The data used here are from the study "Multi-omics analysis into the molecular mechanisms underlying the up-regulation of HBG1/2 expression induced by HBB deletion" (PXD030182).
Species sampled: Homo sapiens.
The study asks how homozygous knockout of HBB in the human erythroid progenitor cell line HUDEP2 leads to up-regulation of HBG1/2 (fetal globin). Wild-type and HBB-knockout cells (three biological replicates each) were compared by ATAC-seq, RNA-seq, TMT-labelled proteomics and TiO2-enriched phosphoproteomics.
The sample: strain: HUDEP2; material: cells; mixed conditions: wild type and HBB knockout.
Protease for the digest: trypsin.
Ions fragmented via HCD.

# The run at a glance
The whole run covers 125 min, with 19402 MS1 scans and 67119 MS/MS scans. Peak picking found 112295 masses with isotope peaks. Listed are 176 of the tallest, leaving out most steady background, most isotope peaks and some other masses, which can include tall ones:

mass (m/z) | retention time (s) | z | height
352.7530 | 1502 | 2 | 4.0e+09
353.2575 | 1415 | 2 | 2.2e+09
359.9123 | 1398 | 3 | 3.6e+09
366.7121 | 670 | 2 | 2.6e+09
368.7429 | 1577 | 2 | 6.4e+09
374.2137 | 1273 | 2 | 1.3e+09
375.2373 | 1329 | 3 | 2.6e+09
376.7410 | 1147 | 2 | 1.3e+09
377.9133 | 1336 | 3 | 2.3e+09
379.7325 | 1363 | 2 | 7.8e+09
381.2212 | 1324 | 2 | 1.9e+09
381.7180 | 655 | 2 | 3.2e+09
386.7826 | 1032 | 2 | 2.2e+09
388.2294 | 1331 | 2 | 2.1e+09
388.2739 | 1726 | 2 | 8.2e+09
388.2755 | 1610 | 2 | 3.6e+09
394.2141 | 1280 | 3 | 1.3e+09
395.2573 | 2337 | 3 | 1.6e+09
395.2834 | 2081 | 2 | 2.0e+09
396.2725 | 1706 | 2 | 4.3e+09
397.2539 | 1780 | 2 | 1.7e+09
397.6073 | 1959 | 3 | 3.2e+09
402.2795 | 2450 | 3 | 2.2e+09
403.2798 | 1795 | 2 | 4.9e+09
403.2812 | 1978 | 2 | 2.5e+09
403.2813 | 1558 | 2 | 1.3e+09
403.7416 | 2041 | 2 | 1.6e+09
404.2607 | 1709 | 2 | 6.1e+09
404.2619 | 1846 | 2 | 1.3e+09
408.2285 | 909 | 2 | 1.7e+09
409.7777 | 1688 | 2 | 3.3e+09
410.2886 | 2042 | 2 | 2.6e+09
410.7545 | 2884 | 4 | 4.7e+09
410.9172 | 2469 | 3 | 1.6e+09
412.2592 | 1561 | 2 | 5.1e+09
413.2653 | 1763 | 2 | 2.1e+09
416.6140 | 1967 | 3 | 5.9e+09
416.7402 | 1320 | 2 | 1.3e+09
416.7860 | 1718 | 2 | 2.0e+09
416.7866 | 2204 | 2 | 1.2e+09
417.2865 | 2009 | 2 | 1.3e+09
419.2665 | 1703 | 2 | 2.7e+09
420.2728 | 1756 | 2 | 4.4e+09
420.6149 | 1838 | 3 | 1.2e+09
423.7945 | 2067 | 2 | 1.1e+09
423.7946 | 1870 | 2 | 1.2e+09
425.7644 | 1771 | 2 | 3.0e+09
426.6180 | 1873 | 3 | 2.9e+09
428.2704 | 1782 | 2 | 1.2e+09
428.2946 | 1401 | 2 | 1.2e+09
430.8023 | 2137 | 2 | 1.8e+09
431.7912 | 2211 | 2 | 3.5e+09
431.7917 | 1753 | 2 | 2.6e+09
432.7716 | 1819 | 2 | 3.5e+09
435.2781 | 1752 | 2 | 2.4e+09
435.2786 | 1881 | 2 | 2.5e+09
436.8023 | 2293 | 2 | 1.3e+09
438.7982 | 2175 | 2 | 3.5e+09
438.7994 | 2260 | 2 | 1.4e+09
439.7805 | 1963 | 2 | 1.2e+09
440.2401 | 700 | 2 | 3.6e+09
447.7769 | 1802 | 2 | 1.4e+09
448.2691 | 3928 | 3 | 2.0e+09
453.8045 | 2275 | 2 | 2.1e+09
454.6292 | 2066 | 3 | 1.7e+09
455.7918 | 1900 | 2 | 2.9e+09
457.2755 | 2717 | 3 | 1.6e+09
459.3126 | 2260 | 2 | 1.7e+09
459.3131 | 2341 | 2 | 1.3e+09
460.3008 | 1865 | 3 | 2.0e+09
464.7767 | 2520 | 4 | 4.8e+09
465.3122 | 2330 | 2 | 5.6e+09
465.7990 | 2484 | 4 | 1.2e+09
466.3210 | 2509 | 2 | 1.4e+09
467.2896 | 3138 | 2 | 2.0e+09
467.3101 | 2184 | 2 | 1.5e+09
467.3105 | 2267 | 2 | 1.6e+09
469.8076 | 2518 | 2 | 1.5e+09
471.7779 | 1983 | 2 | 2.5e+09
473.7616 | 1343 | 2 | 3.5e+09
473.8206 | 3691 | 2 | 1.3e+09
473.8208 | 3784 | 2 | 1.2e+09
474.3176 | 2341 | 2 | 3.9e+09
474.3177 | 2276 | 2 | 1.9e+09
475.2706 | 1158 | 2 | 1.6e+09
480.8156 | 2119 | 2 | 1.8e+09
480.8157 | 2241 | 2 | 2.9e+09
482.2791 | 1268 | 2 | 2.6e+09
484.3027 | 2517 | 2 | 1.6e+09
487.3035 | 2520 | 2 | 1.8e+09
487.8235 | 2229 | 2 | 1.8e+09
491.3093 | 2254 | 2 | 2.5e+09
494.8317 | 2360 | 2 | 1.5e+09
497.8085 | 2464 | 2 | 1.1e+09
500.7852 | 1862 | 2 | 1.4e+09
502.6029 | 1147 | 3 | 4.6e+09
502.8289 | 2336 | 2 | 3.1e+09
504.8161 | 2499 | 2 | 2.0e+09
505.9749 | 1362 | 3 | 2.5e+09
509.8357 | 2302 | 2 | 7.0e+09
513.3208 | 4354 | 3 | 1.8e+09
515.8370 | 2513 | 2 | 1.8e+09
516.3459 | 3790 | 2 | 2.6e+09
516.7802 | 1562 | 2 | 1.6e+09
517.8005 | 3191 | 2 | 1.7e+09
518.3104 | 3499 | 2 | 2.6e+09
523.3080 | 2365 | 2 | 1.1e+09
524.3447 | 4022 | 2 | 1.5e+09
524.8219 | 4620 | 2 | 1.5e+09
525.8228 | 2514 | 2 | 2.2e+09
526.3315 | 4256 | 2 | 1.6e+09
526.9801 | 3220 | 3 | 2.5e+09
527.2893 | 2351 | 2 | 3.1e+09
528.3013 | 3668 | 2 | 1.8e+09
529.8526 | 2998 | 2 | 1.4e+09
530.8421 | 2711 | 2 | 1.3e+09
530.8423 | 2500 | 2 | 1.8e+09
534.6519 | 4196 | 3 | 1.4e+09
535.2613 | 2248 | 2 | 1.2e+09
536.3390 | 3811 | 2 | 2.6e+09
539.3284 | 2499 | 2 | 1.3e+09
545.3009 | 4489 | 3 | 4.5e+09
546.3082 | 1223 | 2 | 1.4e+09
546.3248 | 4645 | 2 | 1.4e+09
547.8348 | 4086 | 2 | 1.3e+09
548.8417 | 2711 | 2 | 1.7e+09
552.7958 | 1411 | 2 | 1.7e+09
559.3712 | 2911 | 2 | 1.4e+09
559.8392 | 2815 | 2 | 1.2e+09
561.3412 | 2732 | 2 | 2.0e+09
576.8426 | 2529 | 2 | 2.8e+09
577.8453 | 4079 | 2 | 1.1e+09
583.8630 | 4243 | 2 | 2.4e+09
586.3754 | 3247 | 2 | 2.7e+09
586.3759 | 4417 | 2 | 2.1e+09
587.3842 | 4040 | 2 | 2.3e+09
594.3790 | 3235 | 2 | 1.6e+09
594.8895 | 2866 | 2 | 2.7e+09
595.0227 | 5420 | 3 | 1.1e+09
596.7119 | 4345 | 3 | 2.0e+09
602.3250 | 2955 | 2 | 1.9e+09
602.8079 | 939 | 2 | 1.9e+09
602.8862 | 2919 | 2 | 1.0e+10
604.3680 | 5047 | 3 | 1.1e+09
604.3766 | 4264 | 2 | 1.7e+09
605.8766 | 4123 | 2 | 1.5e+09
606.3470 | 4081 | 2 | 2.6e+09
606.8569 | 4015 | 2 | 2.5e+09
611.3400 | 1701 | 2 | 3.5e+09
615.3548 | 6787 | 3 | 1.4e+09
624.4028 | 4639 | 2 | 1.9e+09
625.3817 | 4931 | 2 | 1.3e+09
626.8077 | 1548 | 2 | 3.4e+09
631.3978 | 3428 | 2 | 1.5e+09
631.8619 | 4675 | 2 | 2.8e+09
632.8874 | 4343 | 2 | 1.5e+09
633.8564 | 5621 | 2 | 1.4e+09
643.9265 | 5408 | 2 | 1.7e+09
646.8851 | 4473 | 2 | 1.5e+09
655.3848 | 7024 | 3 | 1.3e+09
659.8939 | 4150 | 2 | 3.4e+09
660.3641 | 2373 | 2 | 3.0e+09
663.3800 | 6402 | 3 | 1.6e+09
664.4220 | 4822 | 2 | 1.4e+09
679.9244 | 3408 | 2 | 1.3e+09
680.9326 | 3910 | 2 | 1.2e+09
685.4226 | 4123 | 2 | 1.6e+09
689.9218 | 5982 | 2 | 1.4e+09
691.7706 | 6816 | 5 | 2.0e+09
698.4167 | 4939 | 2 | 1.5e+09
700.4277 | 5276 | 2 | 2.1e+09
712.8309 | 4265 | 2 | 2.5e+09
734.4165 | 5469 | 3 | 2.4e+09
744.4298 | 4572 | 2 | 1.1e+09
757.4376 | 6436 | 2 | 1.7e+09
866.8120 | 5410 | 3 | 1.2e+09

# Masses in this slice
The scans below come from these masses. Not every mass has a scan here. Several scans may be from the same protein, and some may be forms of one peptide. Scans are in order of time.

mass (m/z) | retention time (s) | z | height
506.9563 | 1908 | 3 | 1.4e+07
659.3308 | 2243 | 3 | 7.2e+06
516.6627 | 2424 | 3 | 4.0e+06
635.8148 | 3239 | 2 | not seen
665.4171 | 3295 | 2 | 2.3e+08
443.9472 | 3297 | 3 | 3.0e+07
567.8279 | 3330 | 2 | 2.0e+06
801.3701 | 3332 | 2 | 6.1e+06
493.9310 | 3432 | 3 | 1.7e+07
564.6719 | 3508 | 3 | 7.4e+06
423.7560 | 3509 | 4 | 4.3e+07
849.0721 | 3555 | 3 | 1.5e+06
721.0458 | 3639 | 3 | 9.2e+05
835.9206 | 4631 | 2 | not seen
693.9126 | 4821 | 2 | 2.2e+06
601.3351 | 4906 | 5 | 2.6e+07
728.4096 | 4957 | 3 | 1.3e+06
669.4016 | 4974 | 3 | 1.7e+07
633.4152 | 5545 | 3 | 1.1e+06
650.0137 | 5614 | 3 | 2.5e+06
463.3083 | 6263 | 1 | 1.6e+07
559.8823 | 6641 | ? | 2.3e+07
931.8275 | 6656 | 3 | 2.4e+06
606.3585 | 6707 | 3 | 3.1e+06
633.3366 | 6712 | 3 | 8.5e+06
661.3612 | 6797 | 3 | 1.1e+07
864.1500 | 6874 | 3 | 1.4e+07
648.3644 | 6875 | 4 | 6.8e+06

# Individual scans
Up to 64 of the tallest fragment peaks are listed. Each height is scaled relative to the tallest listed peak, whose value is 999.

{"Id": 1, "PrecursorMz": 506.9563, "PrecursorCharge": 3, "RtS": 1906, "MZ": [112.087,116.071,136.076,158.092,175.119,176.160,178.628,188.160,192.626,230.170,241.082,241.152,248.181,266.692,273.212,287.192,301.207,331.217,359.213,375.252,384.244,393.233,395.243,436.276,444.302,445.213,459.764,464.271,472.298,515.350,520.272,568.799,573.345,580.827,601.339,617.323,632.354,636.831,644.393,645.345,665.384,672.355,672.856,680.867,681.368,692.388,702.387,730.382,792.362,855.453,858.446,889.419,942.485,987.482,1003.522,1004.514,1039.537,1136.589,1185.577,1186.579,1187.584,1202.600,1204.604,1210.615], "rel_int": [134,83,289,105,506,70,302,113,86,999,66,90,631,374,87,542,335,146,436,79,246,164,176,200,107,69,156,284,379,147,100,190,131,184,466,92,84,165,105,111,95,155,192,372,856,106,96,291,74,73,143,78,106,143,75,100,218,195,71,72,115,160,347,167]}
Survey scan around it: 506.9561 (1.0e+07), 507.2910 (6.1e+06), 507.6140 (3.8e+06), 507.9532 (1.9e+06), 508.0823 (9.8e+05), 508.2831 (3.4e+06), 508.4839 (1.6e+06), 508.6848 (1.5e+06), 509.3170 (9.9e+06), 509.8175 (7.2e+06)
Ion assignments: y1+ = 175.119; y2++ = 266.692; y3++ = 331.217; y4++ = 395.243; y5++ = 459.764; y7++ = 580.827; b1+ = 359.213; b2+ = 472.298; b3+ = 601.339; b4+ = 730.382; b5+ = 858.446; b6+ = 987.482; y1-NH3+ = 158.092; y2-NH3+ = 515.350; y3-NH3+ = 644.393; a2+ = 444.302; a3+ = 573.345; a4+ = 702.387; imm. R-NH3 = 112.087; cleaved tag = 230.170
Likeliest peptide: [TMT6plex]-ELEEQEK[TMT6plex]R [confident, 99%]
Protein: Ubiquitin carboxyl-terminal hydrolase 47 (USP47, Q96K76)

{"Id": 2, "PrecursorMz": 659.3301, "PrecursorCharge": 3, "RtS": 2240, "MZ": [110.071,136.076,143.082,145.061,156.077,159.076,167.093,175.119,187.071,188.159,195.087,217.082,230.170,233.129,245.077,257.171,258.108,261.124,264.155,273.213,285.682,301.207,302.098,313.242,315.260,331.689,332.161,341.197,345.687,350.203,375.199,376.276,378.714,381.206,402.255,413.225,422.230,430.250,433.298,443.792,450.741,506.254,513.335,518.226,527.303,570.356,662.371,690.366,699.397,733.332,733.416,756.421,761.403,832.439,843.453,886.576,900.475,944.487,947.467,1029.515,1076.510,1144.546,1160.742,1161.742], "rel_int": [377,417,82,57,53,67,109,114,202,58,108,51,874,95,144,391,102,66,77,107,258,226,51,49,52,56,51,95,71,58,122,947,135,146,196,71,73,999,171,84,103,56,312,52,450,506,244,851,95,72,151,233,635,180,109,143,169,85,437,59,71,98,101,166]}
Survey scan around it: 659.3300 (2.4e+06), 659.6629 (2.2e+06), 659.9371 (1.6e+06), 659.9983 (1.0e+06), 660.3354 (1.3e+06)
Ion assignments: y1+ = 376.276; y2+ = 513.335; y2++ = 257.171; y3+ = 570.356; y3++ = 285.682; y4+ = 699.397; y4++ = 350.203; y5+ = 756.421; y5++ = 378.714; y6+ = 843.453; y6++ = 422.230; y7+ = 900.475; y7++ = 450.741; y8+ = 1029.515; y9+ = 1144.546; b1+ = 301.207; b2+ = 430.250; b3+ = 527.303; b4+ = 690.366; b5+ = 761.403; b6+ = 832.439; b7+ = 947.467; b8+ = 1076.510; y4-H2O++ = 341.197; y6-H2O++ = 413.225; y8-H2O++ = 506.254; a1+ = 273.213; a2+ = 402.255; a4+ = 662.371; int(AA) = 143.082; int(GS) = 145.061; int(AD-CO) = 159.076; int(GH-CO) = 167.093; int(AD) = 187.071; int(GH) = 195.087; int(DE-CO) = 217.082; int(PY-CO) = 233.129; int(DE) = 245.077; int(AAD) = 258.108; int(PY) = 261.124; int(DEG) = 302.098; int(PYA) = 332.161; int(PYAAD) = 518.226; imm. H = 110.071; imm. Y = 136.076; cleaved tag = 230.170
Likeliest peptide: [TMT6plex]-AEPYAADEGSGEGHK[TMT6plex] [confident, 99%]
Protein: Ubiquitin carboxyl-terminal hydrolase 47 (USP47, Q96K76)

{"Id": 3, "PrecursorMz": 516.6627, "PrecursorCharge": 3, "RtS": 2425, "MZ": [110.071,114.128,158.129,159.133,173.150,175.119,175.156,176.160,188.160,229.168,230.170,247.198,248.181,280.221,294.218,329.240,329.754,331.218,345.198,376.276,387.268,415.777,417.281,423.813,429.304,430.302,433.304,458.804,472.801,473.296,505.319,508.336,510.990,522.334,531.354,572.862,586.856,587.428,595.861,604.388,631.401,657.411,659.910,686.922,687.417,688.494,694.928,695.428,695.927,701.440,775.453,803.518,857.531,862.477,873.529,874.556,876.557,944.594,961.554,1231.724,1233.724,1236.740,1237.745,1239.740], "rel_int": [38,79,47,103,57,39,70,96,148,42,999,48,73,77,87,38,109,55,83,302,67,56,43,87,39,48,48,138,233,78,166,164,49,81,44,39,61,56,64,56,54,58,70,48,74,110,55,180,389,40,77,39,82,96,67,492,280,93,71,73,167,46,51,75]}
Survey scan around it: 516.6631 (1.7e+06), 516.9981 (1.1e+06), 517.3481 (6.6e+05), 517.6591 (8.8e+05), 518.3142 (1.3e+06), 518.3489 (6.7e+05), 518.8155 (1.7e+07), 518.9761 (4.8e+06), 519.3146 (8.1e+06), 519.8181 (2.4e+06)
Ion assignments: y1+ = 376.276; y2+ = 505.319; y3+ = 604.388; y5+ = 775.453; y6+ = 862.477; y7+ = 961.554; b1+ = 587.428; b1++ = 294.218; b3++ = 387.268; b4++ = 415.777; b5+ = 944.594; b5++ = 472.801; b6++ = 522.334; b7++ = 586.856; precursor-NH3+++ = 510.990; cleaved tag = 230.170
Likeliest peptide: [TMT6plex]-K[TMT6plex]VSGNVEK[TMT6plex] [confident, 99%]
Protein: Exportin-2 (CSE1L, P55060)

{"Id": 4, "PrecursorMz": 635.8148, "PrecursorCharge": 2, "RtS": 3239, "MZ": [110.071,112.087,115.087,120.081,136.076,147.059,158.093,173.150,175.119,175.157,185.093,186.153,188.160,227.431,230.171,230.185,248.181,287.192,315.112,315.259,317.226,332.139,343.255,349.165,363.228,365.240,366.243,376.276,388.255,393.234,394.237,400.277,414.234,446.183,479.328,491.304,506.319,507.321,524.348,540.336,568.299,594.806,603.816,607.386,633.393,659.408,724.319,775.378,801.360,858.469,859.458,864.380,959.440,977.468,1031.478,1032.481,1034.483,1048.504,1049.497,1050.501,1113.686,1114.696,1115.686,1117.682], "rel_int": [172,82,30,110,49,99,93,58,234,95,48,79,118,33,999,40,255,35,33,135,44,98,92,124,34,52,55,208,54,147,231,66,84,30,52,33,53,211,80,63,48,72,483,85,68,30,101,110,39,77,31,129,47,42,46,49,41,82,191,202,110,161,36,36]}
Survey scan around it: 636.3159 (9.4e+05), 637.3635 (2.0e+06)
Ion assignments: y1+ = 175.119; y2+ = 349.165; y6+ = 724.319; b1+ = 343.255; b2+ = 400.277; y1-NH3+ = 158.093; y2-NH3+ = 332.139; y3-NH3+ = 446.183; y8-CH4SO+ = 864.380; b4-CH4SO+ = 540.336; b7-CH4SO+ = 858.469; a1+ = 315.259; precursor-CH4SO++ = 603.816; imm. R-NH3 = 112.087; imm. F = 120.081; cleaved tag = 230.171
Likeliest peptide: [+229.1629]-LGM[+15.9949]GFGNC[+71.0371]R [fairly confident, 90%]
Protein: ADP-ribosylation factor GTPase-activating protein 3 (ARFGAP3, Q9NP61)

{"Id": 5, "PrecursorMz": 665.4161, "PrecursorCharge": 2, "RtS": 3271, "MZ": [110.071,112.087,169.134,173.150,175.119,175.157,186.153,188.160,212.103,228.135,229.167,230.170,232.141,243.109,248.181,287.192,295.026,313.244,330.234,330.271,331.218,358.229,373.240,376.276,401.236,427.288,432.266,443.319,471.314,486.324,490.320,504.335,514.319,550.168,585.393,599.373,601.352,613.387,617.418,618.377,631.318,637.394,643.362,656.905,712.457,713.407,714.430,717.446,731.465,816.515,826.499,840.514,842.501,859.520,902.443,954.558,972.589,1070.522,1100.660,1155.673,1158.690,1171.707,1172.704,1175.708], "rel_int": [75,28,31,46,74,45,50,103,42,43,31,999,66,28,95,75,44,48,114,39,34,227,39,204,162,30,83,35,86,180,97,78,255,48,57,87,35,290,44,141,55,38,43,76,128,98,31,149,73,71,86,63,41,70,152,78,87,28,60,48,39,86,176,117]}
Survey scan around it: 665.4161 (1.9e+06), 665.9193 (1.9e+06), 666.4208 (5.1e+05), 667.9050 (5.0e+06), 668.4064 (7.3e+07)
Ion assignments: y1+ = 376.276; y2+ = 490.320; y3+ = 618.377; y4+ = 717.446; y5+ = 816.515; b1+ = 287.192; b2+ = 401.236; b3+ = 514.319; b4+ = 613.387; b5+ = 712.457; b6+ = 840.514; b7+ = 954.558; y3-NH3+ = 601.352; a2+ = 373.240; a3+ = 486.324; a4+ = 585.393; precursor-NH3++ = 656.905; cleaved tag = 230.170
Likeliest peptide: [TMT6plex]-GNLVVQNK[TMT6plex] [confident, 99%]
Protein: Protein timeless homolog (TIMELESS, Q9UNS1)

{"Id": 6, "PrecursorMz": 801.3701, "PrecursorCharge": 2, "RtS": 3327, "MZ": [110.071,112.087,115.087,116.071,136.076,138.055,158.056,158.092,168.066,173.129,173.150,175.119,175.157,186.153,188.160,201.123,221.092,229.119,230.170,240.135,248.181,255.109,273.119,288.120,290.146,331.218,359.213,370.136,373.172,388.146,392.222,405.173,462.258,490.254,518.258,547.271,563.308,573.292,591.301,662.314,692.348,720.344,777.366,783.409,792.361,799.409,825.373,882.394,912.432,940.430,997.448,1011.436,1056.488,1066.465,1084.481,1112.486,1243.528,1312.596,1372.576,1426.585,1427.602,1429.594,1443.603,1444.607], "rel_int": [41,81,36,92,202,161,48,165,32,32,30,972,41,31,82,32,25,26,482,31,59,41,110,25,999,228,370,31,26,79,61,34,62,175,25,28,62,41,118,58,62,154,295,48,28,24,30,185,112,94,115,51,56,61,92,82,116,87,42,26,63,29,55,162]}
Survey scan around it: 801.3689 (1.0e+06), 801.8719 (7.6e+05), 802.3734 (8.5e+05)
Ion assignments: y1+ = 175.119; y2+ = 290.146; y3+ = 405.173; y4+ = 518.258; y6+ = 662.314; y7+ = 825.373; y8+ = 882.394; y9+ = 1011.436; y10+ = 1112.486; y11+ = 1243.528; b1+ = 359.213; b2+ = 490.254; b3+ = 591.301; b4+ = 720.344; b5+ = 777.366; b6+ = 940.430; b7+ = 997.448; b8+ = 1084.481; b10+ = 1312.596; y1-NH3+ = 158.092; y2-NH3+ = 273.119; y3-NH3+ = 388.146; b3-H2O+ = 573.292; b8-H2O+ = 1066.465; a1+ = 331.218; a2+ = 462.258; a3+ = 563.308; a4+ = 692.348; a6+ = 912.432; a8+ = 1056.488; precursor-H2O++ = 792.361; int(SL-CO) = 173.129; int(SL) = 201.123; int(GY) = 221.092; int(LD) = 229.119; int(TEG) = 288.120; int(GSLD) = 373.172; imm. R-NH3 = 112.087; imm. Y = 136.076; cleaved tag = 230.170
Likeliest peptide: [TMT6plex]-EMTEGYGSLDDR [confident, 99%]
Protein: Protein timeless homolog (TIMELESS, Q9UNS1)

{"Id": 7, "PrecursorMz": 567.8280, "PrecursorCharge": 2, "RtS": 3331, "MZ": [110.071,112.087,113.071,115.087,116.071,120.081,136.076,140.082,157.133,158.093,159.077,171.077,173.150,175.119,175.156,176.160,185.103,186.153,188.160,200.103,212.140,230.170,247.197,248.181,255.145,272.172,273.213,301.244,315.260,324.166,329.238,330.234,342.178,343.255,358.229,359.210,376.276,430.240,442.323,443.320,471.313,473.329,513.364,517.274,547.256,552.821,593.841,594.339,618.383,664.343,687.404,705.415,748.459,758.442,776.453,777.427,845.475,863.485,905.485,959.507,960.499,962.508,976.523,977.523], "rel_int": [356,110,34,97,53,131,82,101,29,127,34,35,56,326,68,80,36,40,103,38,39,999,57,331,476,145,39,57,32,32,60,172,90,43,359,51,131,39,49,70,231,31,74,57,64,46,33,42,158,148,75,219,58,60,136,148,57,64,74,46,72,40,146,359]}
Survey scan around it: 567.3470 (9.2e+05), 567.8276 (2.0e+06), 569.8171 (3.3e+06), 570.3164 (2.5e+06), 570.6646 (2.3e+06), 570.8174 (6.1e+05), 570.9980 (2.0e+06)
Ion assignments: y1+ = 175.119; y2+ = 272.172; y4+ = 430.240; y5+ = 517.274; y6+ = 664.343; y7+ = 777.427; b1+ = 358.229; b2+ = 471.313; b3+ = 618.383; b4+ = 705.415; b5+ = 776.453; b6+ = 863.485; y1-NH3+ = 158.093; y2-NH3+ = 255.145; y3-NH3+ = 342.178; b4-H2O+ = 687.404; b5-H2O+ = 758.442; b6-H2O+ = 845.475; a1+ = 330.234; a2+ = 443.320; a5+ = 748.459; int(SA) = 159.077; imm. R-NH3 = 112.087; imm. F = 120.081; cleaved tag = 230.170
Likeliest peptide: [TMT6plex]-QIFSASPR [confident, 99%]
Protein: Integrator complex subunit 15 (INTS15, Q96N11)

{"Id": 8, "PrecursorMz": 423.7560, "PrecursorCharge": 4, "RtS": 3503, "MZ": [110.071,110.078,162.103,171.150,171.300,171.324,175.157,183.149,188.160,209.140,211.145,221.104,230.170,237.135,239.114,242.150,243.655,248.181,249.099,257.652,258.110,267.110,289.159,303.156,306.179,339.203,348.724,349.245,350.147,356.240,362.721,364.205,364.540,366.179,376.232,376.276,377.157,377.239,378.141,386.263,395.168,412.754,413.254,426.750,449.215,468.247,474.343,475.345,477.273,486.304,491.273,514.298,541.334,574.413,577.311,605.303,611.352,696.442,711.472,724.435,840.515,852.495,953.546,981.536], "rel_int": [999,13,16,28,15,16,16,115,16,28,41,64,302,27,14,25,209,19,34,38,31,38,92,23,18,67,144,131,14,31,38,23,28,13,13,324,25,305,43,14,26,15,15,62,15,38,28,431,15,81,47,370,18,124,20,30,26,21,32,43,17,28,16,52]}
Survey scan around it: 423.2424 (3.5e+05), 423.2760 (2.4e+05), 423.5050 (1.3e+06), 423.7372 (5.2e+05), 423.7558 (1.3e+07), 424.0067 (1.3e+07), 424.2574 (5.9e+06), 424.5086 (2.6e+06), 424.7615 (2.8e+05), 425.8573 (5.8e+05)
Ion assignments: y1+ = 376.276; y2+ = 475.345; y3+ = 574.413; y4+ = 711.472; y4++ = 356.240; y5+ = 840.515; y7++ = 541.334; b1+ = 377.239; b2+ = 514.298; b2++ = 257.652; b3+ = 611.352; b3++ = 306.179; b4+ = 724.435; b4++ = 362.721; b5+ = 852.495; b5++ = 426.750; b6+ = 981.536; b6++ = 491.273; a1+ = 349.245; a2+ = 486.304; a4+ = 696.442; a6+ = 953.546; int(PL-CO) = 183.149; int(HV-CO) = 209.140; int(PL) = 211.145; int(HV) = 237.135; int(EH-CO) = 239.114; int(LQ) = 242.150; int(EH-H2O) = 249.099; int(QE) = 258.110; int(EH) = 267.110; int(PLQ) = 339.203; int(EHV) = 366.179; int(QEH-H2O) = 377.157; int(QEH) = 395.168; int(PLQE) = 468.247; int(PLQEH) = 605.303; imm. H = 110.071; cleaved tag = 230.170
Likeliest peptide: [TMT6plex]-FHPLQEHVVK[TMT6plex] [confident, 99%]
Protein: Transcription elongation factor SPT6 (SUPT6H, Q7KZ85)

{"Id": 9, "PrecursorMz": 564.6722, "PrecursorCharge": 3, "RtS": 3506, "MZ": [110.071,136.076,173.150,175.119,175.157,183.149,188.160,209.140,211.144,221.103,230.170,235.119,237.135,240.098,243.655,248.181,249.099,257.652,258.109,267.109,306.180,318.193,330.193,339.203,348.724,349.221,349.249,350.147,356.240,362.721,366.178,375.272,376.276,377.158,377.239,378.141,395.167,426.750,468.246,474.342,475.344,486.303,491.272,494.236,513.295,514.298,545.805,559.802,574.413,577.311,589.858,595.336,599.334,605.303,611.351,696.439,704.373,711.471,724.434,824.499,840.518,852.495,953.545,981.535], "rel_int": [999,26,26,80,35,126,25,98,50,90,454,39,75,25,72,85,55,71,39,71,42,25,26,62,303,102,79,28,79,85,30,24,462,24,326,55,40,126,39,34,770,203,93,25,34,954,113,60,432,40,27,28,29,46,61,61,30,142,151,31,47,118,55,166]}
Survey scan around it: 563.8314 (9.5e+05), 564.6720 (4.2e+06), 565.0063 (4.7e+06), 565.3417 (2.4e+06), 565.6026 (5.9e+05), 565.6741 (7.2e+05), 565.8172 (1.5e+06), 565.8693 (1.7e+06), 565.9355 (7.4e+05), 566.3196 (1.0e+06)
The same neutral mass as scan 8, at another charge and at about the same time. Recurring here: scan 8's b6+, b6++, y1+, y2+, y3+, y4+, y4++ and y5+.
Ion assignments: y1+ = 376.276; y2+ = 475.344; y3+ = 574.413; y4+ = 711.471; y4++ = 356.240; y5+ = 840.518; y8++ = 589.858; b1+ = 377.239; b2+ = 514.298; b2++ = 257.652; b3+ = 611.351; b3++ = 306.180; b4+ = 724.434; b4++ = 362.721; b5+ = 852.495; b5++ = 426.750; b6+ = 981.535; b6++ = 491.272; b7++ = 559.802; a2+ = 486.303; a4+ = 696.439; a5+ = 824.499; a6+ = 953.545; int(PL-CO) = 183.149; int(HV-CO) = 209.140; int(PL) = 211.144; int(HP) = 235.119; int(HV) = 237.135; int(QE-H2O) = 240.098; int(EH-H2O) = 249.099; int(QE) = 258.109; int(EH) = 267.109; int(PLQ) = 339.203; int(EHV) = 366.178; int(QEH-H2O) = 377.158; int(QEH) = 395.167; int(PLQE) = 468.246; int(QEHV) = 494.236; int(PLQEH) = 605.303; int(PLQEHV) = 704.373; imm. H = 110.071; cleaved tag = 230.170
Likeliest peptide: [TMT6plex]-FHPLQEHVVK[TMT6plex] [confident, 99%]
Protein: Transcription elongation factor SPT6 (SUPT6H, Q7KZ85)

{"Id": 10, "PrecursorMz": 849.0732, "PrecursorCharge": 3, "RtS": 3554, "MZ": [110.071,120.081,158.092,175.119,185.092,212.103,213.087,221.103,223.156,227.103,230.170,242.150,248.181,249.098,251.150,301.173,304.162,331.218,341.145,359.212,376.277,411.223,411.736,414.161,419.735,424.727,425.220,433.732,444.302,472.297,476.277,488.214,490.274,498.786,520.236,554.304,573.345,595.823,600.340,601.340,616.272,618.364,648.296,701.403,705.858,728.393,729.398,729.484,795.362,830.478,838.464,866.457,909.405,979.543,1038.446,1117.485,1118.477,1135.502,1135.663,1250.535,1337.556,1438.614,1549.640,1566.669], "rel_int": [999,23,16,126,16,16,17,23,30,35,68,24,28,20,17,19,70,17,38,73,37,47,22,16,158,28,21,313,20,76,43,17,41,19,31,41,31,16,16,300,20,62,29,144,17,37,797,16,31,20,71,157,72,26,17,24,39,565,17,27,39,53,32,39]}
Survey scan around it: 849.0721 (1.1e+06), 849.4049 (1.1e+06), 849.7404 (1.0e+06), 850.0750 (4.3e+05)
Ion assignments: y1+ = 175.119; y2+ = 304.162; y4+ = 520.236; y5+ = 648.296; y6+ = 795.362; y7+ = 909.405; y8+ = 1038.446; y9+ = 1135.502; y10+ = 1250.535; y11+ = 1337.556; y12+ = 1438.614; y13+ = 1566.669; b1+ = 359.212; b2+ = 472.297; b3+ = 601.340; b4+ = 729.398; b5+ = 866.457; b5++ = 433.732; b6+ = 979.543; b6++ = 490.274; b7++ = 554.304; b10++ = 705.858; y1-NH3+ = 158.092; y9-H2O+ = 1117.485; y9-NH3+ = 1118.477; y13-NH3+ = 1549.640; b5-H2O++ = 424.727; b5-NH3++ = 425.220; b8-H2O++ = 595.823; a1+ = 331.218; a2+ = 444.302; a3+ = 573.345; a4+ = 701.403; a5+ = 838.464; int(DP-CO) = 185.092; int(DP) = 213.087; int(HI-CO) = 223.156; int(PE) = 227.103; int(IQ) = 242.150; int(HI) = 251.150; int(PEN) = 341.145; int(PENF) = 488.214; int(PENFQ) = 616.272; imm. H = 110.071; imm. F = 120.081; cleaved tag = 230.170
Likeliest peptide: [TMT6plex]-ELEQHIQTSDPENFQSEER [confident, 99%]
Protein: Ubiquitin carboxyl-terminal hydrolase 47 (USP47, Q96K76)

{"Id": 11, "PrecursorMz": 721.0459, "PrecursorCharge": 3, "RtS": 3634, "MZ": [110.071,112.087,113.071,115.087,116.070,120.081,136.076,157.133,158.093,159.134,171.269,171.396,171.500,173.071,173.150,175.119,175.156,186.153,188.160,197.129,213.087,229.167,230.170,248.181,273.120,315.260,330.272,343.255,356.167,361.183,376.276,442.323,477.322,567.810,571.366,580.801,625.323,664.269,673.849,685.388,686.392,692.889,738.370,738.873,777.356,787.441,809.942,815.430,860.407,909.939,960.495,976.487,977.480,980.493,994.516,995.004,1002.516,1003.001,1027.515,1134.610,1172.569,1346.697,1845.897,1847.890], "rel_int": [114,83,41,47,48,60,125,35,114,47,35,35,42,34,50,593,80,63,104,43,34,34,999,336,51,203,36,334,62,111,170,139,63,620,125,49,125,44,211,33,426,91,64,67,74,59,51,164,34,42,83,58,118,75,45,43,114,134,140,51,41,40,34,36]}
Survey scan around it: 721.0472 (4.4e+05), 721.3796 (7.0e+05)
Ion assignments: y1+ = 175.119; y3+ = 361.183; y5+ = 664.269; y6+ = 777.356; y7+ = 1134.610; y7++ = 567.810; y8++ = 625.323; y9+ = 1346.697; y9++ = 673.849; y10++ = 738.370; y12++ = 860.407; y13++ = 909.939; b1+ = 343.255; b2+ = 442.323; b3+ = 571.366; b4+ = 686.392; b5+ = 815.430; b7+ = 1027.515; b8++ = 692.889; y1-NH3+ = 158.093; y2-NH3+ = 273.120; a1+ = 315.260; a5+ = 787.441; int(PN[+0.9840]) = 213.087; imm. R-NH3 = 112.087; cleaved tag = 230.170; y10++ isotope = 738.873
Likeliest peptide: [+229.1629]-IVEDEPN[+0.9840]K[+229.1629]IC[+71.0371]EADR [fairly confident, 90%]
Protein: Exportin-2 (CSE1L, P55060)

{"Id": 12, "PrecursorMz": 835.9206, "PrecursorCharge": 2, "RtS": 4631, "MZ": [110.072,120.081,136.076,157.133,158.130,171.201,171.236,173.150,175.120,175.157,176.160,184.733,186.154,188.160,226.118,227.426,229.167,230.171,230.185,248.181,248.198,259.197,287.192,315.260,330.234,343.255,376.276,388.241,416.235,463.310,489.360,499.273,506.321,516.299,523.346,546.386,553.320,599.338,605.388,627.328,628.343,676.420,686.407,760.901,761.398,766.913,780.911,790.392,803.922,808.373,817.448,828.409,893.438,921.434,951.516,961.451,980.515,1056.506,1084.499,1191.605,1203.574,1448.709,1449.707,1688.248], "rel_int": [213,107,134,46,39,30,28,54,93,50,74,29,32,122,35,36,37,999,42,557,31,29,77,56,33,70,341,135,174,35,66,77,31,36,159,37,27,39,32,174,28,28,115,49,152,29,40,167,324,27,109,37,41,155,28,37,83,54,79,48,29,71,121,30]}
Ion assignments: y1+ = 376.276; y2+ = 523.346; y3+ = 686.407; y4+ = 817.448; y5+ = 980.515; b1+ = 287.192; b2+ = 416.235; y2-NH3+ = 506.321; y7-CH4SO+ = 1191.605; b3-CH4SO+ = 499.273; b4-CH4SO+ = 627.328; b5-CH4SO+ = 790.392; b6-CH4SO+ = 921.434; b7-CH4SO+ = 1084.499; a1+ = 259.197; a2+ = 388.241; precursor-CH4SO++ = 803.922; imm. F = 120.081; imm. Y = 136.076; cleaved tag = 230.171
Likeliest peptide: [TMT6plex]-GEM[Oxidation]QYMYFK[TMT6plex] [confident, 99%]
Protein: Ubiquitin carboxyl-terminal hydrolase 47 (USP47, Q96K76)

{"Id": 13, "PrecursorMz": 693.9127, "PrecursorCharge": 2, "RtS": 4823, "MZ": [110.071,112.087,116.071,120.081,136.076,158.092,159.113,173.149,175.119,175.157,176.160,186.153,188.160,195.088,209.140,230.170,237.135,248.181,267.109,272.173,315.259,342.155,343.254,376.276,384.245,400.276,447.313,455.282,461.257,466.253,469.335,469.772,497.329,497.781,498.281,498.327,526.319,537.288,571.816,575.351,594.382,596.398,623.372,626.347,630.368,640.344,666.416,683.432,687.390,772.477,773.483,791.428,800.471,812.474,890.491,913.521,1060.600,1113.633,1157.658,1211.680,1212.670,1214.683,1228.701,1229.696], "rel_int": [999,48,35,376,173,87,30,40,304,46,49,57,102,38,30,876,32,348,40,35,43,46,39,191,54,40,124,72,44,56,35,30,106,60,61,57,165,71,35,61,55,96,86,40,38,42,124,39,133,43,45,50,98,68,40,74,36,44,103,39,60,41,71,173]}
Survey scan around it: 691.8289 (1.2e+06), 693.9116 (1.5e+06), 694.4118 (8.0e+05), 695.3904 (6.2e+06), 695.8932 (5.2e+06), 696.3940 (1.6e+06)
Ion assignments: y1+ = 175.119; y5+ = 575.351; y7+ = 791.428; y8+ = 890.491; y10+ = 1060.600; b2+ = 384.245; b3+ = 497.329; b4+ = 596.398; b5+ = 683.432; b6+ = 812.474; b7+ = 913.521; b9+ = 1113.633; y1-NH3+ = 158.092; a3+ = 469.335; imm. R-NH3 = 112.087; cleaved tag = 230.170
Likeliest peptide: [TMT6plex]-PGLVSETLSVR [confident, 99%]
Protein: Protein timeless homolog (TIMELESS, Q9UNS1)

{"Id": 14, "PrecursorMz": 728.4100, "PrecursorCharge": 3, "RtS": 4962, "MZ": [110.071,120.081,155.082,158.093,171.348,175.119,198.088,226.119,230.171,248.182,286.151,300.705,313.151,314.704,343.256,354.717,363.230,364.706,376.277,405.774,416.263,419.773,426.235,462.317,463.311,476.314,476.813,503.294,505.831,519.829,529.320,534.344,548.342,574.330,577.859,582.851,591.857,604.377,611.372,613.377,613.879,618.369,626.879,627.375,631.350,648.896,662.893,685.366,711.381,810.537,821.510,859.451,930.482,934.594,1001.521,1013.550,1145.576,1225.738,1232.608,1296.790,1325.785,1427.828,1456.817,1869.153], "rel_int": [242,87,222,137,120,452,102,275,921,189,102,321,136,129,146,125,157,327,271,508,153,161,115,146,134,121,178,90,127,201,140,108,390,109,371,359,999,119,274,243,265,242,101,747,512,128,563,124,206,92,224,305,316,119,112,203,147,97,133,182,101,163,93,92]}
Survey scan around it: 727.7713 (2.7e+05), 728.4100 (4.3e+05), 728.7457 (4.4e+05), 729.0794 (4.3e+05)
Ion assignments: y1+ = 175.119; y3+ = 416.263; y4+ = 503.294; y5+ = 574.330; y6+ = 631.350; y7++ = 364.706; y8+ = 859.451; y9+ = 930.482; y10+ = 1001.521; y12+ = 1145.576; y13+ = 1232.608; b1+ = 343.256; b3++ = 314.704; b4++ = 363.230; b5++ = 419.773; b6++ = 476.314; b7++ = 519.829; b8++ = 548.342; b9++ = 591.857; b10++ = 627.375; b11++ = 662.893; y1-NH3+ = 158.093; y2-NH3+ = 286.151; y7-NH3+ = 711.381; b3-NH3+ = 611.372; b4-NH3++ = 354.717; b5-NH3+ = 821.510; b6-NH3+ = 934.594; b9-H2O++ = 582.851; b10-H2O++ = 618.369; int(PG) = 155.082; int(PGA) = 226.119; int(PGAS) = 313.151; int(PGASL) = 426.235; cleaved tag = 230.171
Likeliest peptide: [TMT6plex]-LREPLLSGSAAMPGASLQR [confident, 99%]
Protein: Beta-1,4-galactosyltransferase 1 (B4GALT1, P15291)

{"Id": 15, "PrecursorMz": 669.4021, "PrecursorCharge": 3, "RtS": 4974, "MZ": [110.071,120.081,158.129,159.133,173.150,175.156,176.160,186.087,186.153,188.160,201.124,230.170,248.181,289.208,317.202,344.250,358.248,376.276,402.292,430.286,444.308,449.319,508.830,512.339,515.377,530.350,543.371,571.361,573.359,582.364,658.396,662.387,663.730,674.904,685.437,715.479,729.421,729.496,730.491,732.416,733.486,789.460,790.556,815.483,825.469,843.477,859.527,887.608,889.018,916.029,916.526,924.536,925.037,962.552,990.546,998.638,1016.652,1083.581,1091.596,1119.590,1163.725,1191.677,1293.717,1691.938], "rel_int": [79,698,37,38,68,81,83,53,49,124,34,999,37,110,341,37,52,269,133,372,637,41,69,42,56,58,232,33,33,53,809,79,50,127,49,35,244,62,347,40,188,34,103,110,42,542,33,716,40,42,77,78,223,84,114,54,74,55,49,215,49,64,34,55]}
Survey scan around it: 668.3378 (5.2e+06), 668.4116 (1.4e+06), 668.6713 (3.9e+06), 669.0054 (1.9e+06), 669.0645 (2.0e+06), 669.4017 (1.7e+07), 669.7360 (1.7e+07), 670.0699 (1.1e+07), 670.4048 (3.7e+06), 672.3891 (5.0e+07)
Ion assignments: y1+ = 376.276; y3+ = 790.556; y4+ = 887.608; y4++ = 444.308; y5+ = 1016.652; y5++ = 508.830; y6+ = 1163.725; y6++ = 582.364; y8++ = 674.904; y9++ = 732.416; b1+ = 317.202; b2+ = 430.286; b3+ = 543.371; b4+ = 658.396; b6+ = 843.477; b7+ = 990.546; b8+ = 1119.590; y5-H2O+ = 998.638; y6-H2O++ = 573.359; b6-H2O+ = 825.469; a1+ = 289.208; a2+ = 402.292; a3+ = 515.377; a6+ = 815.483; a7+ = 962.552; a8+ = 1091.596; precursor-NH3+++ = 663.730; int(AN) = 186.087; int(PGK[TMT6plex]) = 512.339; imm. F = 120.081; cleaved tag = 230.170
Likeliest peptide: [TMT6plex]-SLLDANFEPGK[TMT6plex]K[TMT6plex] [confident, 99%]
Protein: Ubiquitin carboxyl-terminal hydrolase 47 (USP47, Q96K76)

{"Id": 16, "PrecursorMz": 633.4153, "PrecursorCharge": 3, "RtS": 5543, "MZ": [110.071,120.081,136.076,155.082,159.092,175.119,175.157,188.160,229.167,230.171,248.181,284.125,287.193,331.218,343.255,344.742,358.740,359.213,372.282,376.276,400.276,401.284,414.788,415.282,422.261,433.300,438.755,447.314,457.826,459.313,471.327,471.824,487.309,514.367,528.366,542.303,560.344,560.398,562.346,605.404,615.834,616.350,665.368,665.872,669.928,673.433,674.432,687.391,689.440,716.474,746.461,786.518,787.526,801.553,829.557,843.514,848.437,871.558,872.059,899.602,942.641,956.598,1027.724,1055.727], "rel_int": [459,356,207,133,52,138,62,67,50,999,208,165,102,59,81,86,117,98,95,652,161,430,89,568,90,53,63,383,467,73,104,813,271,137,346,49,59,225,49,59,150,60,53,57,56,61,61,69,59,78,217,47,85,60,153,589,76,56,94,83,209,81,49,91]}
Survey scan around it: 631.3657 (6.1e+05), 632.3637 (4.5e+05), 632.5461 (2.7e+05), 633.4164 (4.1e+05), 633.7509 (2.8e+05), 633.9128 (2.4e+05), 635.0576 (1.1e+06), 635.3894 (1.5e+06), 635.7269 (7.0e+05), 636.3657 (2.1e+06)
Ion assignments: y1+ = 376.276; y4+ = 746.461; y5+ = 843.514; y5++ = 422.261; y6+ = 956.598; b1+ = 359.213; b2+ = 716.474; b2++ = 358.740; b3+ = 829.557; b3++ = 415.282; b4+ = 942.641; b4++ = 471.824; b5+ = 1055.727; b5++ = 528.366; y2-NH3+ = 487.309; b8-NH3++ = 689.440; a1+ = 331.218; a5+ = 1027.724; cleaved tag = 230.171
Likeliest peptide: [TMT6plex]-EK[TMT6plex]IIIPEIQK[TMT6plex] [confident, 99%]
Protein: Exportin-2 (CSE1L, P55060)

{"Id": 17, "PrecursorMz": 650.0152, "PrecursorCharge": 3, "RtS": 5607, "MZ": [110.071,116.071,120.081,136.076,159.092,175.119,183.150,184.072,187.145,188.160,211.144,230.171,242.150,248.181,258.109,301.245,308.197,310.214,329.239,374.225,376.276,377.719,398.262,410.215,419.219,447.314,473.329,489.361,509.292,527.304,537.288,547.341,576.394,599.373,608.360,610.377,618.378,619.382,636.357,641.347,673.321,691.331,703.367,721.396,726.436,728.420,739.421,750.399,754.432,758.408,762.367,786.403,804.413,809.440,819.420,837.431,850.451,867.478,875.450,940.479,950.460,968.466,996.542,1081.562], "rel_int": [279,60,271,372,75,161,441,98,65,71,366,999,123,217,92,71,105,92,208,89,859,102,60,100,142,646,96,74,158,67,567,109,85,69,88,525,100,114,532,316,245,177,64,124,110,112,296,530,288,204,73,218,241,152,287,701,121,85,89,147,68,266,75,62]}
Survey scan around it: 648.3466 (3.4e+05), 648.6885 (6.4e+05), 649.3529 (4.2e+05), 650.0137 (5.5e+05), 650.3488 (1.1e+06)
Ion assignments: y1+ = 376.276; y2+ = 447.314; y3+ = 610.377; y4+ = 739.421; y5+ = 867.478; b2+ = 374.225; b3+ = 537.288; b4+ = 636.357; b5+ = 750.399; b6+ = 837.431; b7+ = 968.466; b8+ = 1081.562; y5-NH3+ = 850.451; b6-H2O+ = 819.420; b7-H2O+ = 950.460; a3+ = 509.292; a4+ = 608.360; a6+ = 809.440; a7+ = 940.479; int(LQ) = 242.150; int(QE) = 258.109; imm. Y = 136.076; cleaved tag = 230.171
Likeliest peptide: [TMT6plex]-SGYVNSMLQEYAK[TMT6plex] [confident, 99%]
Protein: Exportin-2 (CSE1L, P55060)

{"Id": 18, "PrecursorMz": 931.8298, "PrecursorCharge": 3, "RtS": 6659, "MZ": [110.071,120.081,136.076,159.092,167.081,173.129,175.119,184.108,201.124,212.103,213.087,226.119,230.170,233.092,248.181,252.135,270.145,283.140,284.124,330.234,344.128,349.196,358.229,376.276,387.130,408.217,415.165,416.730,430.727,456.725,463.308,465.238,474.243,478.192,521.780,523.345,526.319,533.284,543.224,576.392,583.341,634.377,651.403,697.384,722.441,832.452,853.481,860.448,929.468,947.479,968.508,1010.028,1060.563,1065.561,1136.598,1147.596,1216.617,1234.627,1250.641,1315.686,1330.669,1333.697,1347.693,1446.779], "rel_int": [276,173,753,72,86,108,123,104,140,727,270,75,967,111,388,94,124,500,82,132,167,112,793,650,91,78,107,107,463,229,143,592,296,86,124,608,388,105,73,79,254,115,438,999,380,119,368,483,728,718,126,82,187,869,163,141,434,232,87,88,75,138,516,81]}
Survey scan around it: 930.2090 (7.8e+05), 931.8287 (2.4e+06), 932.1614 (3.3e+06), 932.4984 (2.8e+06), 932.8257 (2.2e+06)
Ion assignments: y1+ = 376.276; y2+ = 523.345; y3+ = 651.403; y4+ = 722.441; y5+ = 853.481; y6+ = 968.508; y7+ = 1065.561; y7++ = 533.284; y8+ = 1136.598; y9+ = 1250.641; y10+ = 1347.693; b1+ = 358.229; b3+ = 526.319; b4+ = 583.341; b5+ = 697.384; b6+ = 860.448; b7+ = 947.479; b8+ = 1060.563; b9+ = 1147.596; b10+ = 1234.627; b11+ = 1333.697; b12+ = 1446.779; y3-NH3+ = 634.377; y10-NH3+ = 1330.669; b7-H2O+ = 929.468; b10-H2O+ = 1216.617; b11-H2O+ = 1315.686; a1+ = 330.234; a6+ = 832.452; int(SL-CO) = 173.129; int(PN-CO) = 184.108; int(SL) = 201.124; int(PN) = 212.103; int(PD) = 213.087; int(PAG) = 226.119; int(PNA) = 283.140; int(APD) = 284.124; int(PDM) = 344.128; int(APDM) = 415.165; int(PDMAQ) = 543.224; imm. F = 120.081; imm. Y = 136.076; cleaved tag = 230.170
Likeliest peptide: [TMT6plex]-QPAGNYSLSSVLPNAPDMAQFK[TMT6plex] [confident, 99%]
Protein: ADP-ribosylation factor GTPase-activating protein 3 (ARFGAP3, Q9NP61)

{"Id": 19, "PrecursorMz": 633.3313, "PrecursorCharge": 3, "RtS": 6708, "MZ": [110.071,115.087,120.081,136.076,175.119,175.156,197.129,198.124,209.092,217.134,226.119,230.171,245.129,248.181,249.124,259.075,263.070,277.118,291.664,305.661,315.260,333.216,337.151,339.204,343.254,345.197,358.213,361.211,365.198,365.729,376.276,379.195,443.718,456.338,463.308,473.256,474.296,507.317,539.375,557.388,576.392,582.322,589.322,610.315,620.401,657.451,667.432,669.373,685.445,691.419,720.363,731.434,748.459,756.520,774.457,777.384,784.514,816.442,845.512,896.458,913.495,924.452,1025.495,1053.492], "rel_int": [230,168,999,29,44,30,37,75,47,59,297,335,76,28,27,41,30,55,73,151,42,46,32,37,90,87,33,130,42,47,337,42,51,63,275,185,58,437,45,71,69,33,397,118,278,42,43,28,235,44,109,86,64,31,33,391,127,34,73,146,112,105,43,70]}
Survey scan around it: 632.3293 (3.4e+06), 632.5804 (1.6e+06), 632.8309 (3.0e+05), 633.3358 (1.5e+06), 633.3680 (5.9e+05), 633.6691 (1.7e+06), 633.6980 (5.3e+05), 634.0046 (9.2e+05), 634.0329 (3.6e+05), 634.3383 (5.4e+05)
Ion assignments: y1+ = 175.119; y5+ = 669.373; y6+ = 816.442; y7+ = 913.495; b1+ = 345.197; b2+ = 473.256; b3+ = 610.315; b3++ = 305.661; b4++ = 379.195; b5++ = 443.718; a3+ = 582.322; int(PFI) = 358.213; imm. H = 110.071; imm. F = 120.081; imm. Y = 136.076; cleaved tag = 230.171
Likeliest peptide: [TMT6plex]-N[Deamidated]QHFEVPFIAFYR [leaning, 80%]
Protein: Transcription elongation factor SPT6 (SUPT6H, Q7KZ85), if the peptide is right

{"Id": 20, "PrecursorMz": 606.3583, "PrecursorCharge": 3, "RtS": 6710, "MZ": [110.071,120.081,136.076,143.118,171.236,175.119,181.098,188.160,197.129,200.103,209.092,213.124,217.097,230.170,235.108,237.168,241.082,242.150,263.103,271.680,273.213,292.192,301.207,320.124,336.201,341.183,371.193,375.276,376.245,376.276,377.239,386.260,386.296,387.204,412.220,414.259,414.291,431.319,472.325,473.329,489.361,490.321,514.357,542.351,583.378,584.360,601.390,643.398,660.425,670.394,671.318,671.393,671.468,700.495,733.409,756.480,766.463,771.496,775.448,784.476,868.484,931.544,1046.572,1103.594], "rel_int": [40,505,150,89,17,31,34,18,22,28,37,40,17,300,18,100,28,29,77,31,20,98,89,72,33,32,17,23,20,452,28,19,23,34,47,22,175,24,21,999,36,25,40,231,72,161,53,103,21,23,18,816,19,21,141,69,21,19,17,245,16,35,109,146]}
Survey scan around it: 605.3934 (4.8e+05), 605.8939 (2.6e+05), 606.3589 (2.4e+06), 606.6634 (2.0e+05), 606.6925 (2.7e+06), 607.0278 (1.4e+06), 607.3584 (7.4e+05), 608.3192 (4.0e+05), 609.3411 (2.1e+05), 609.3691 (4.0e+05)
Ion assignments: y1+ = 376.276; y2+ = 473.329; y2++ = 237.168; y3+ = 601.390; y5+ = 771.496; b1+ = 301.207; b2+ = 414.291; b3+ = 542.351; b4+ = 671.393; b5+ = 784.476; b6+ = 931.544; b7+ = 1046.572; b8+ = 1103.594; y3-H2O+ = 583.378; y3-NH3+ = 584.360; b5-H2O+ = 766.463; a1+ = 273.213; a2+ = 386.296; a3+ = 514.357; a4+ = 643.398; a5+ = 756.480; int(FD-CO) = 235.108; int(LQ) = 242.150; int(FD) = 263.103; int(FDG) = 320.124; int(LQE) = 371.193; imm. F = 120.081; cleaved tag = 230.170
Likeliest peptide: [TMT6plex]-ALQEIFDGIQPK[TMT6plex] [confident, 99%]
Protein: Exportin-2 (CSE1L, P55060)

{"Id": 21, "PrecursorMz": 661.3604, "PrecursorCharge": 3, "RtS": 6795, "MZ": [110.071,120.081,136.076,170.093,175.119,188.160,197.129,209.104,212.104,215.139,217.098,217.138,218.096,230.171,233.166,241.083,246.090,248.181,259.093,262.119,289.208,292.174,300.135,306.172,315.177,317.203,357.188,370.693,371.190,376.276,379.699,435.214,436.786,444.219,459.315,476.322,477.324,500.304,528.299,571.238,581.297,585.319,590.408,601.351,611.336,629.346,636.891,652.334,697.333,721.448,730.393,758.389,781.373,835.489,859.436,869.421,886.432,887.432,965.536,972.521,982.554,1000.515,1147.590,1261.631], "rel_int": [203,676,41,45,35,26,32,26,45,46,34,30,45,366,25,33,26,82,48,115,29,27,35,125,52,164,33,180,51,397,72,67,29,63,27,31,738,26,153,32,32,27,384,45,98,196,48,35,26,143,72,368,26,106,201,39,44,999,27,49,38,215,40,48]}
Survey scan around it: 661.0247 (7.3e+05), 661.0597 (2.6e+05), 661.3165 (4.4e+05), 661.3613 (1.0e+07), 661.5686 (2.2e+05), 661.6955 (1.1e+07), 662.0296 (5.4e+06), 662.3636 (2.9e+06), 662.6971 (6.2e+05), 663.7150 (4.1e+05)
Ion assignments: y1+ = 376.276; y2+ = 477.324; y3+ = 590.408; y4+ = 721.448; y5+ = 835.489; y6+ = 982.554; b1+ = 317.203; b3+ = 528.299; b4+ = 629.346; b5+ = 758.389; b6+ = 887.432; b7+ = 1000.515; b8+ = 1147.590; b9+ = 1261.631; y2-H2O+ = 459.315; y6-NH3+ = 965.536; b4-H2O+ = 611.336; b6-H2O+ = 869.421; a1+ = 289.208; a3+ = 500.304; a4+ = 601.351; a5+ = 730.393; a6+ = 859.436; a7+ = 972.521; int(LT-H2O) = 197.129; int(PN) = 212.104; int(LT) = 215.139; int(NM-CO) = 218.096; int(EE-H2O) = 241.083; int(NM) = 246.090; int(EE) = 259.093; int(FN) = 262.119; int(PNTEE) = 571.238; imm. F = 120.081; cleaved tag = 230.171
Likeliest peptide: [TMT6plex]-SPNTEEIFNMLTK[TMT6plex] [confident, 99%]
Protein: Transcription elongation factor SPT6 (SUPT6H, Q7KZ85)

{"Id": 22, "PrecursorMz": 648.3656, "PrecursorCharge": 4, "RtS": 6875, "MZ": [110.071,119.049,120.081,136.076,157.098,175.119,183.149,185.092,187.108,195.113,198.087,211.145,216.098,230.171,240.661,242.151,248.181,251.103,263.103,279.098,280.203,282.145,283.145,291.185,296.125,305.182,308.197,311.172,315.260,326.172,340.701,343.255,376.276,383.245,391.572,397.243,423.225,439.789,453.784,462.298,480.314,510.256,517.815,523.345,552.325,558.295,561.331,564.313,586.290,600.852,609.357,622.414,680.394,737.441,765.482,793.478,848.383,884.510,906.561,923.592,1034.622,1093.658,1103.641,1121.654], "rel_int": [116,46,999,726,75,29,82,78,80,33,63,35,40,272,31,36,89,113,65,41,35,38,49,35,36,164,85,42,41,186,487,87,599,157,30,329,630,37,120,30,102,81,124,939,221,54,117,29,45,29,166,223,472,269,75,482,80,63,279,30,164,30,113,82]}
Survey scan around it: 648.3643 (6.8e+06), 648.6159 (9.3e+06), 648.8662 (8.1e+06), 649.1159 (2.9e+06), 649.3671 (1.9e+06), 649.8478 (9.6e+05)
Ion assignments: y1+ = 376.276; y2+ = 523.345; y3+ = 622.414; y4+ = 737.441; y5+ = 884.510; b1+ = 343.255; b2+ = 480.314; b2++ = 240.661; b3+ = 609.357; b3++ = 305.182; b4+ = 680.394; b4++ = 340.701; b5+ = 793.478; b5++ = 397.243; b6+ = 906.561; b6++ = 453.784; b7+ = 1034.622; b7++ = 517.815; b8+ = 1121.654; b8++ = 561.331; b8-H2O+ = 1103.641; b8-H2O++ = 552.325; b9-H2O++ = 600.852; a1+ = 315.260; a5+ = 765.482; a8+ = 1093.658; int(SP-CO) = 157.098; int(PI-CO) = 183.149; int(SP) = 185.092; int(PP) = 195.113; int(QS-H2O) = 198.087; int(PI) = 211.145; int(QS) = 216.098; int(IQ) = 242.151; int(DY-CO) = 251.103; int(FD) = 263.103; int(DY) = 279.098; int(SPP) = 282.145; int(PPI) = 308.197; int(PID) = 326.172; int(PPID) = 423.225; int(PPIDY) = 586.290; imm. H = 110.071; imm. F = 120.081; imm. Y = 136.076; cleaved tag = 230.171
Likeliest peptide: [TMT6plex]-IHEAIIQSPPIDYFDVFK[TMT6plex] [confident, 99%]
Protein: Damage-control phosphatase ARMT1 (ARMT1, Q9H993)

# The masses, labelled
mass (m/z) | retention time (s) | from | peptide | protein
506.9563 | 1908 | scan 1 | [TMT6plex]-ELEEQEK[TMT6plex]R | USP47
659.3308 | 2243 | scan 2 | [TMT6plex]-AEPYAADEGSGEGHK[TMT6plex] | USP47
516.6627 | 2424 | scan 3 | [TMT6plex]-K[TMT6plex]VSGNVEK[TMT6plex] | CSE1L
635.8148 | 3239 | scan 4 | [+229.1629]-LGM[+15.9949]GFGNC[+71.0371]R | ARFGAP3
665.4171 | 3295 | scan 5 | [TMT6plex]-GNLVVQNK[TMT6plex] | TIMELESS
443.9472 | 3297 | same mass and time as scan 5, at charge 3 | [TMT6plex]-GNLVVQNK[TMT6plex] | TIMELESS
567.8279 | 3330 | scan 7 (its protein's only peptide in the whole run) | [TMT6plex]-QIFSASPR | INTS15 (rests on one peptide)
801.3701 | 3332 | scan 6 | [TMT6plex]-EMTEGYGSLDDR | TIMELESS
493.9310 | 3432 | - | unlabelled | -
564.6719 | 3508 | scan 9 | [TMT6plex]-FHPLQEHVVK[TMT6plex] | SUPT6H
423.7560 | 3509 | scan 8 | [TMT6plex]-FHPLQEHVVK[TMT6plex] | SUPT6H
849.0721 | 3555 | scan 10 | [TMT6plex]-ELEQHIQTSDPENFQSEER | USP47
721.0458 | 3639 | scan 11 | [+229.1629]-IVEDEPN[+0.9840]K[+229.1629]IC[+71.0371]EADR | CSE1L
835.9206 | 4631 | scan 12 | [TMT6plex]-GEM[Oxidation]QYMYFK[TMT6plex] | USP47
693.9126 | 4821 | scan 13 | [TMT6plex]-PGLVSETLSVR | TIMELESS
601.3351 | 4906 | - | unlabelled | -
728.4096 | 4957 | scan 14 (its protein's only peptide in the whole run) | [TMT6plex]-LREPLLSGSAAMPGASLQR | B4GALT1 (rests on one peptide)
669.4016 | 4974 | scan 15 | [TMT6plex]-SLLDANFEPGK[TMT6plex]K[TMT6plex] | USP47
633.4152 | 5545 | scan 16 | [TMT6plex]-EK[TMT6plex]IIIPEIQK[TMT6plex] | CSE1L
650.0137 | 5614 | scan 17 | [TMT6plex]-SGYVNSMLQEYAK[TMT6plex] | CSE1L
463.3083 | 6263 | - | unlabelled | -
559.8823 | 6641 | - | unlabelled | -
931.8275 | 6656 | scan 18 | [TMT6plex]-QPAGNYSLSSVLPNAPDMAQFK[TMT6plex] | ARFGAP3
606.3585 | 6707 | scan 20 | [TMT6plex]-ALQEIFDGIQPK[TMT6plex] | CSE1L
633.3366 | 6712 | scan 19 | [TMT6plex]-N[Deamidated]QHFEVPFIAFYR (uncertain) | SUPT6H, if the peptide is right
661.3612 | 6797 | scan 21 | [TMT6plex]-SPNTEEIFNMLTK[TMT6plex] | SUPT6H
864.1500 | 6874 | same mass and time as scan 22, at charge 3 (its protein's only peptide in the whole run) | [TMT6plex]-IHEAIIQSPPIDYFDVFK[TMT6plex] | ARMT1 (rests on one peptide)
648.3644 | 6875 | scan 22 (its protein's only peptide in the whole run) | [TMT6plex]-IHEAIIQSPPIDYFDVFK[TMT6plex] | ARMT1 (rests on one peptide)

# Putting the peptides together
- Scans 1, 2, 10, 12 and 15: 5 peptides of Ubiquitin carboxyl-terminal hydrolase 47 (USP47, Q96K76). These scans cover residues 111-122, 591-598, 925-943 and 1027-1050 of its 1375 residues.
- Scans 3, 11, 16, 17 and 20: 5 peptides of Exportin-2 (CSE1L, P55060). These scans cover residues 76-89, 406-418, 805-816 and 823-839 of its 971 residues.
- Scans 4 and 18: 2 peptides of ADP-ribosylation factor GTPase-activating protein 3 (ARFGAP3, Q9NP61). These scans cover residues 305-313 and 468-489 of its 516 residues.
- Scans 5, 6 and 13: 3 peptides of Protein timeless homolog (TIMELESS, Q9UNS1). These scans cover residues 396-406, 521-528 and 802-813 of its 1208 residues.
- Scans 8, 9 and 21: 2 peptides of Transcription elongation factor SPT6 (SUPT6H, Q7KZ85). These scans cover residues 942-951 and 1143-1155 of its 1726 residues. Scan 19 may belong here too.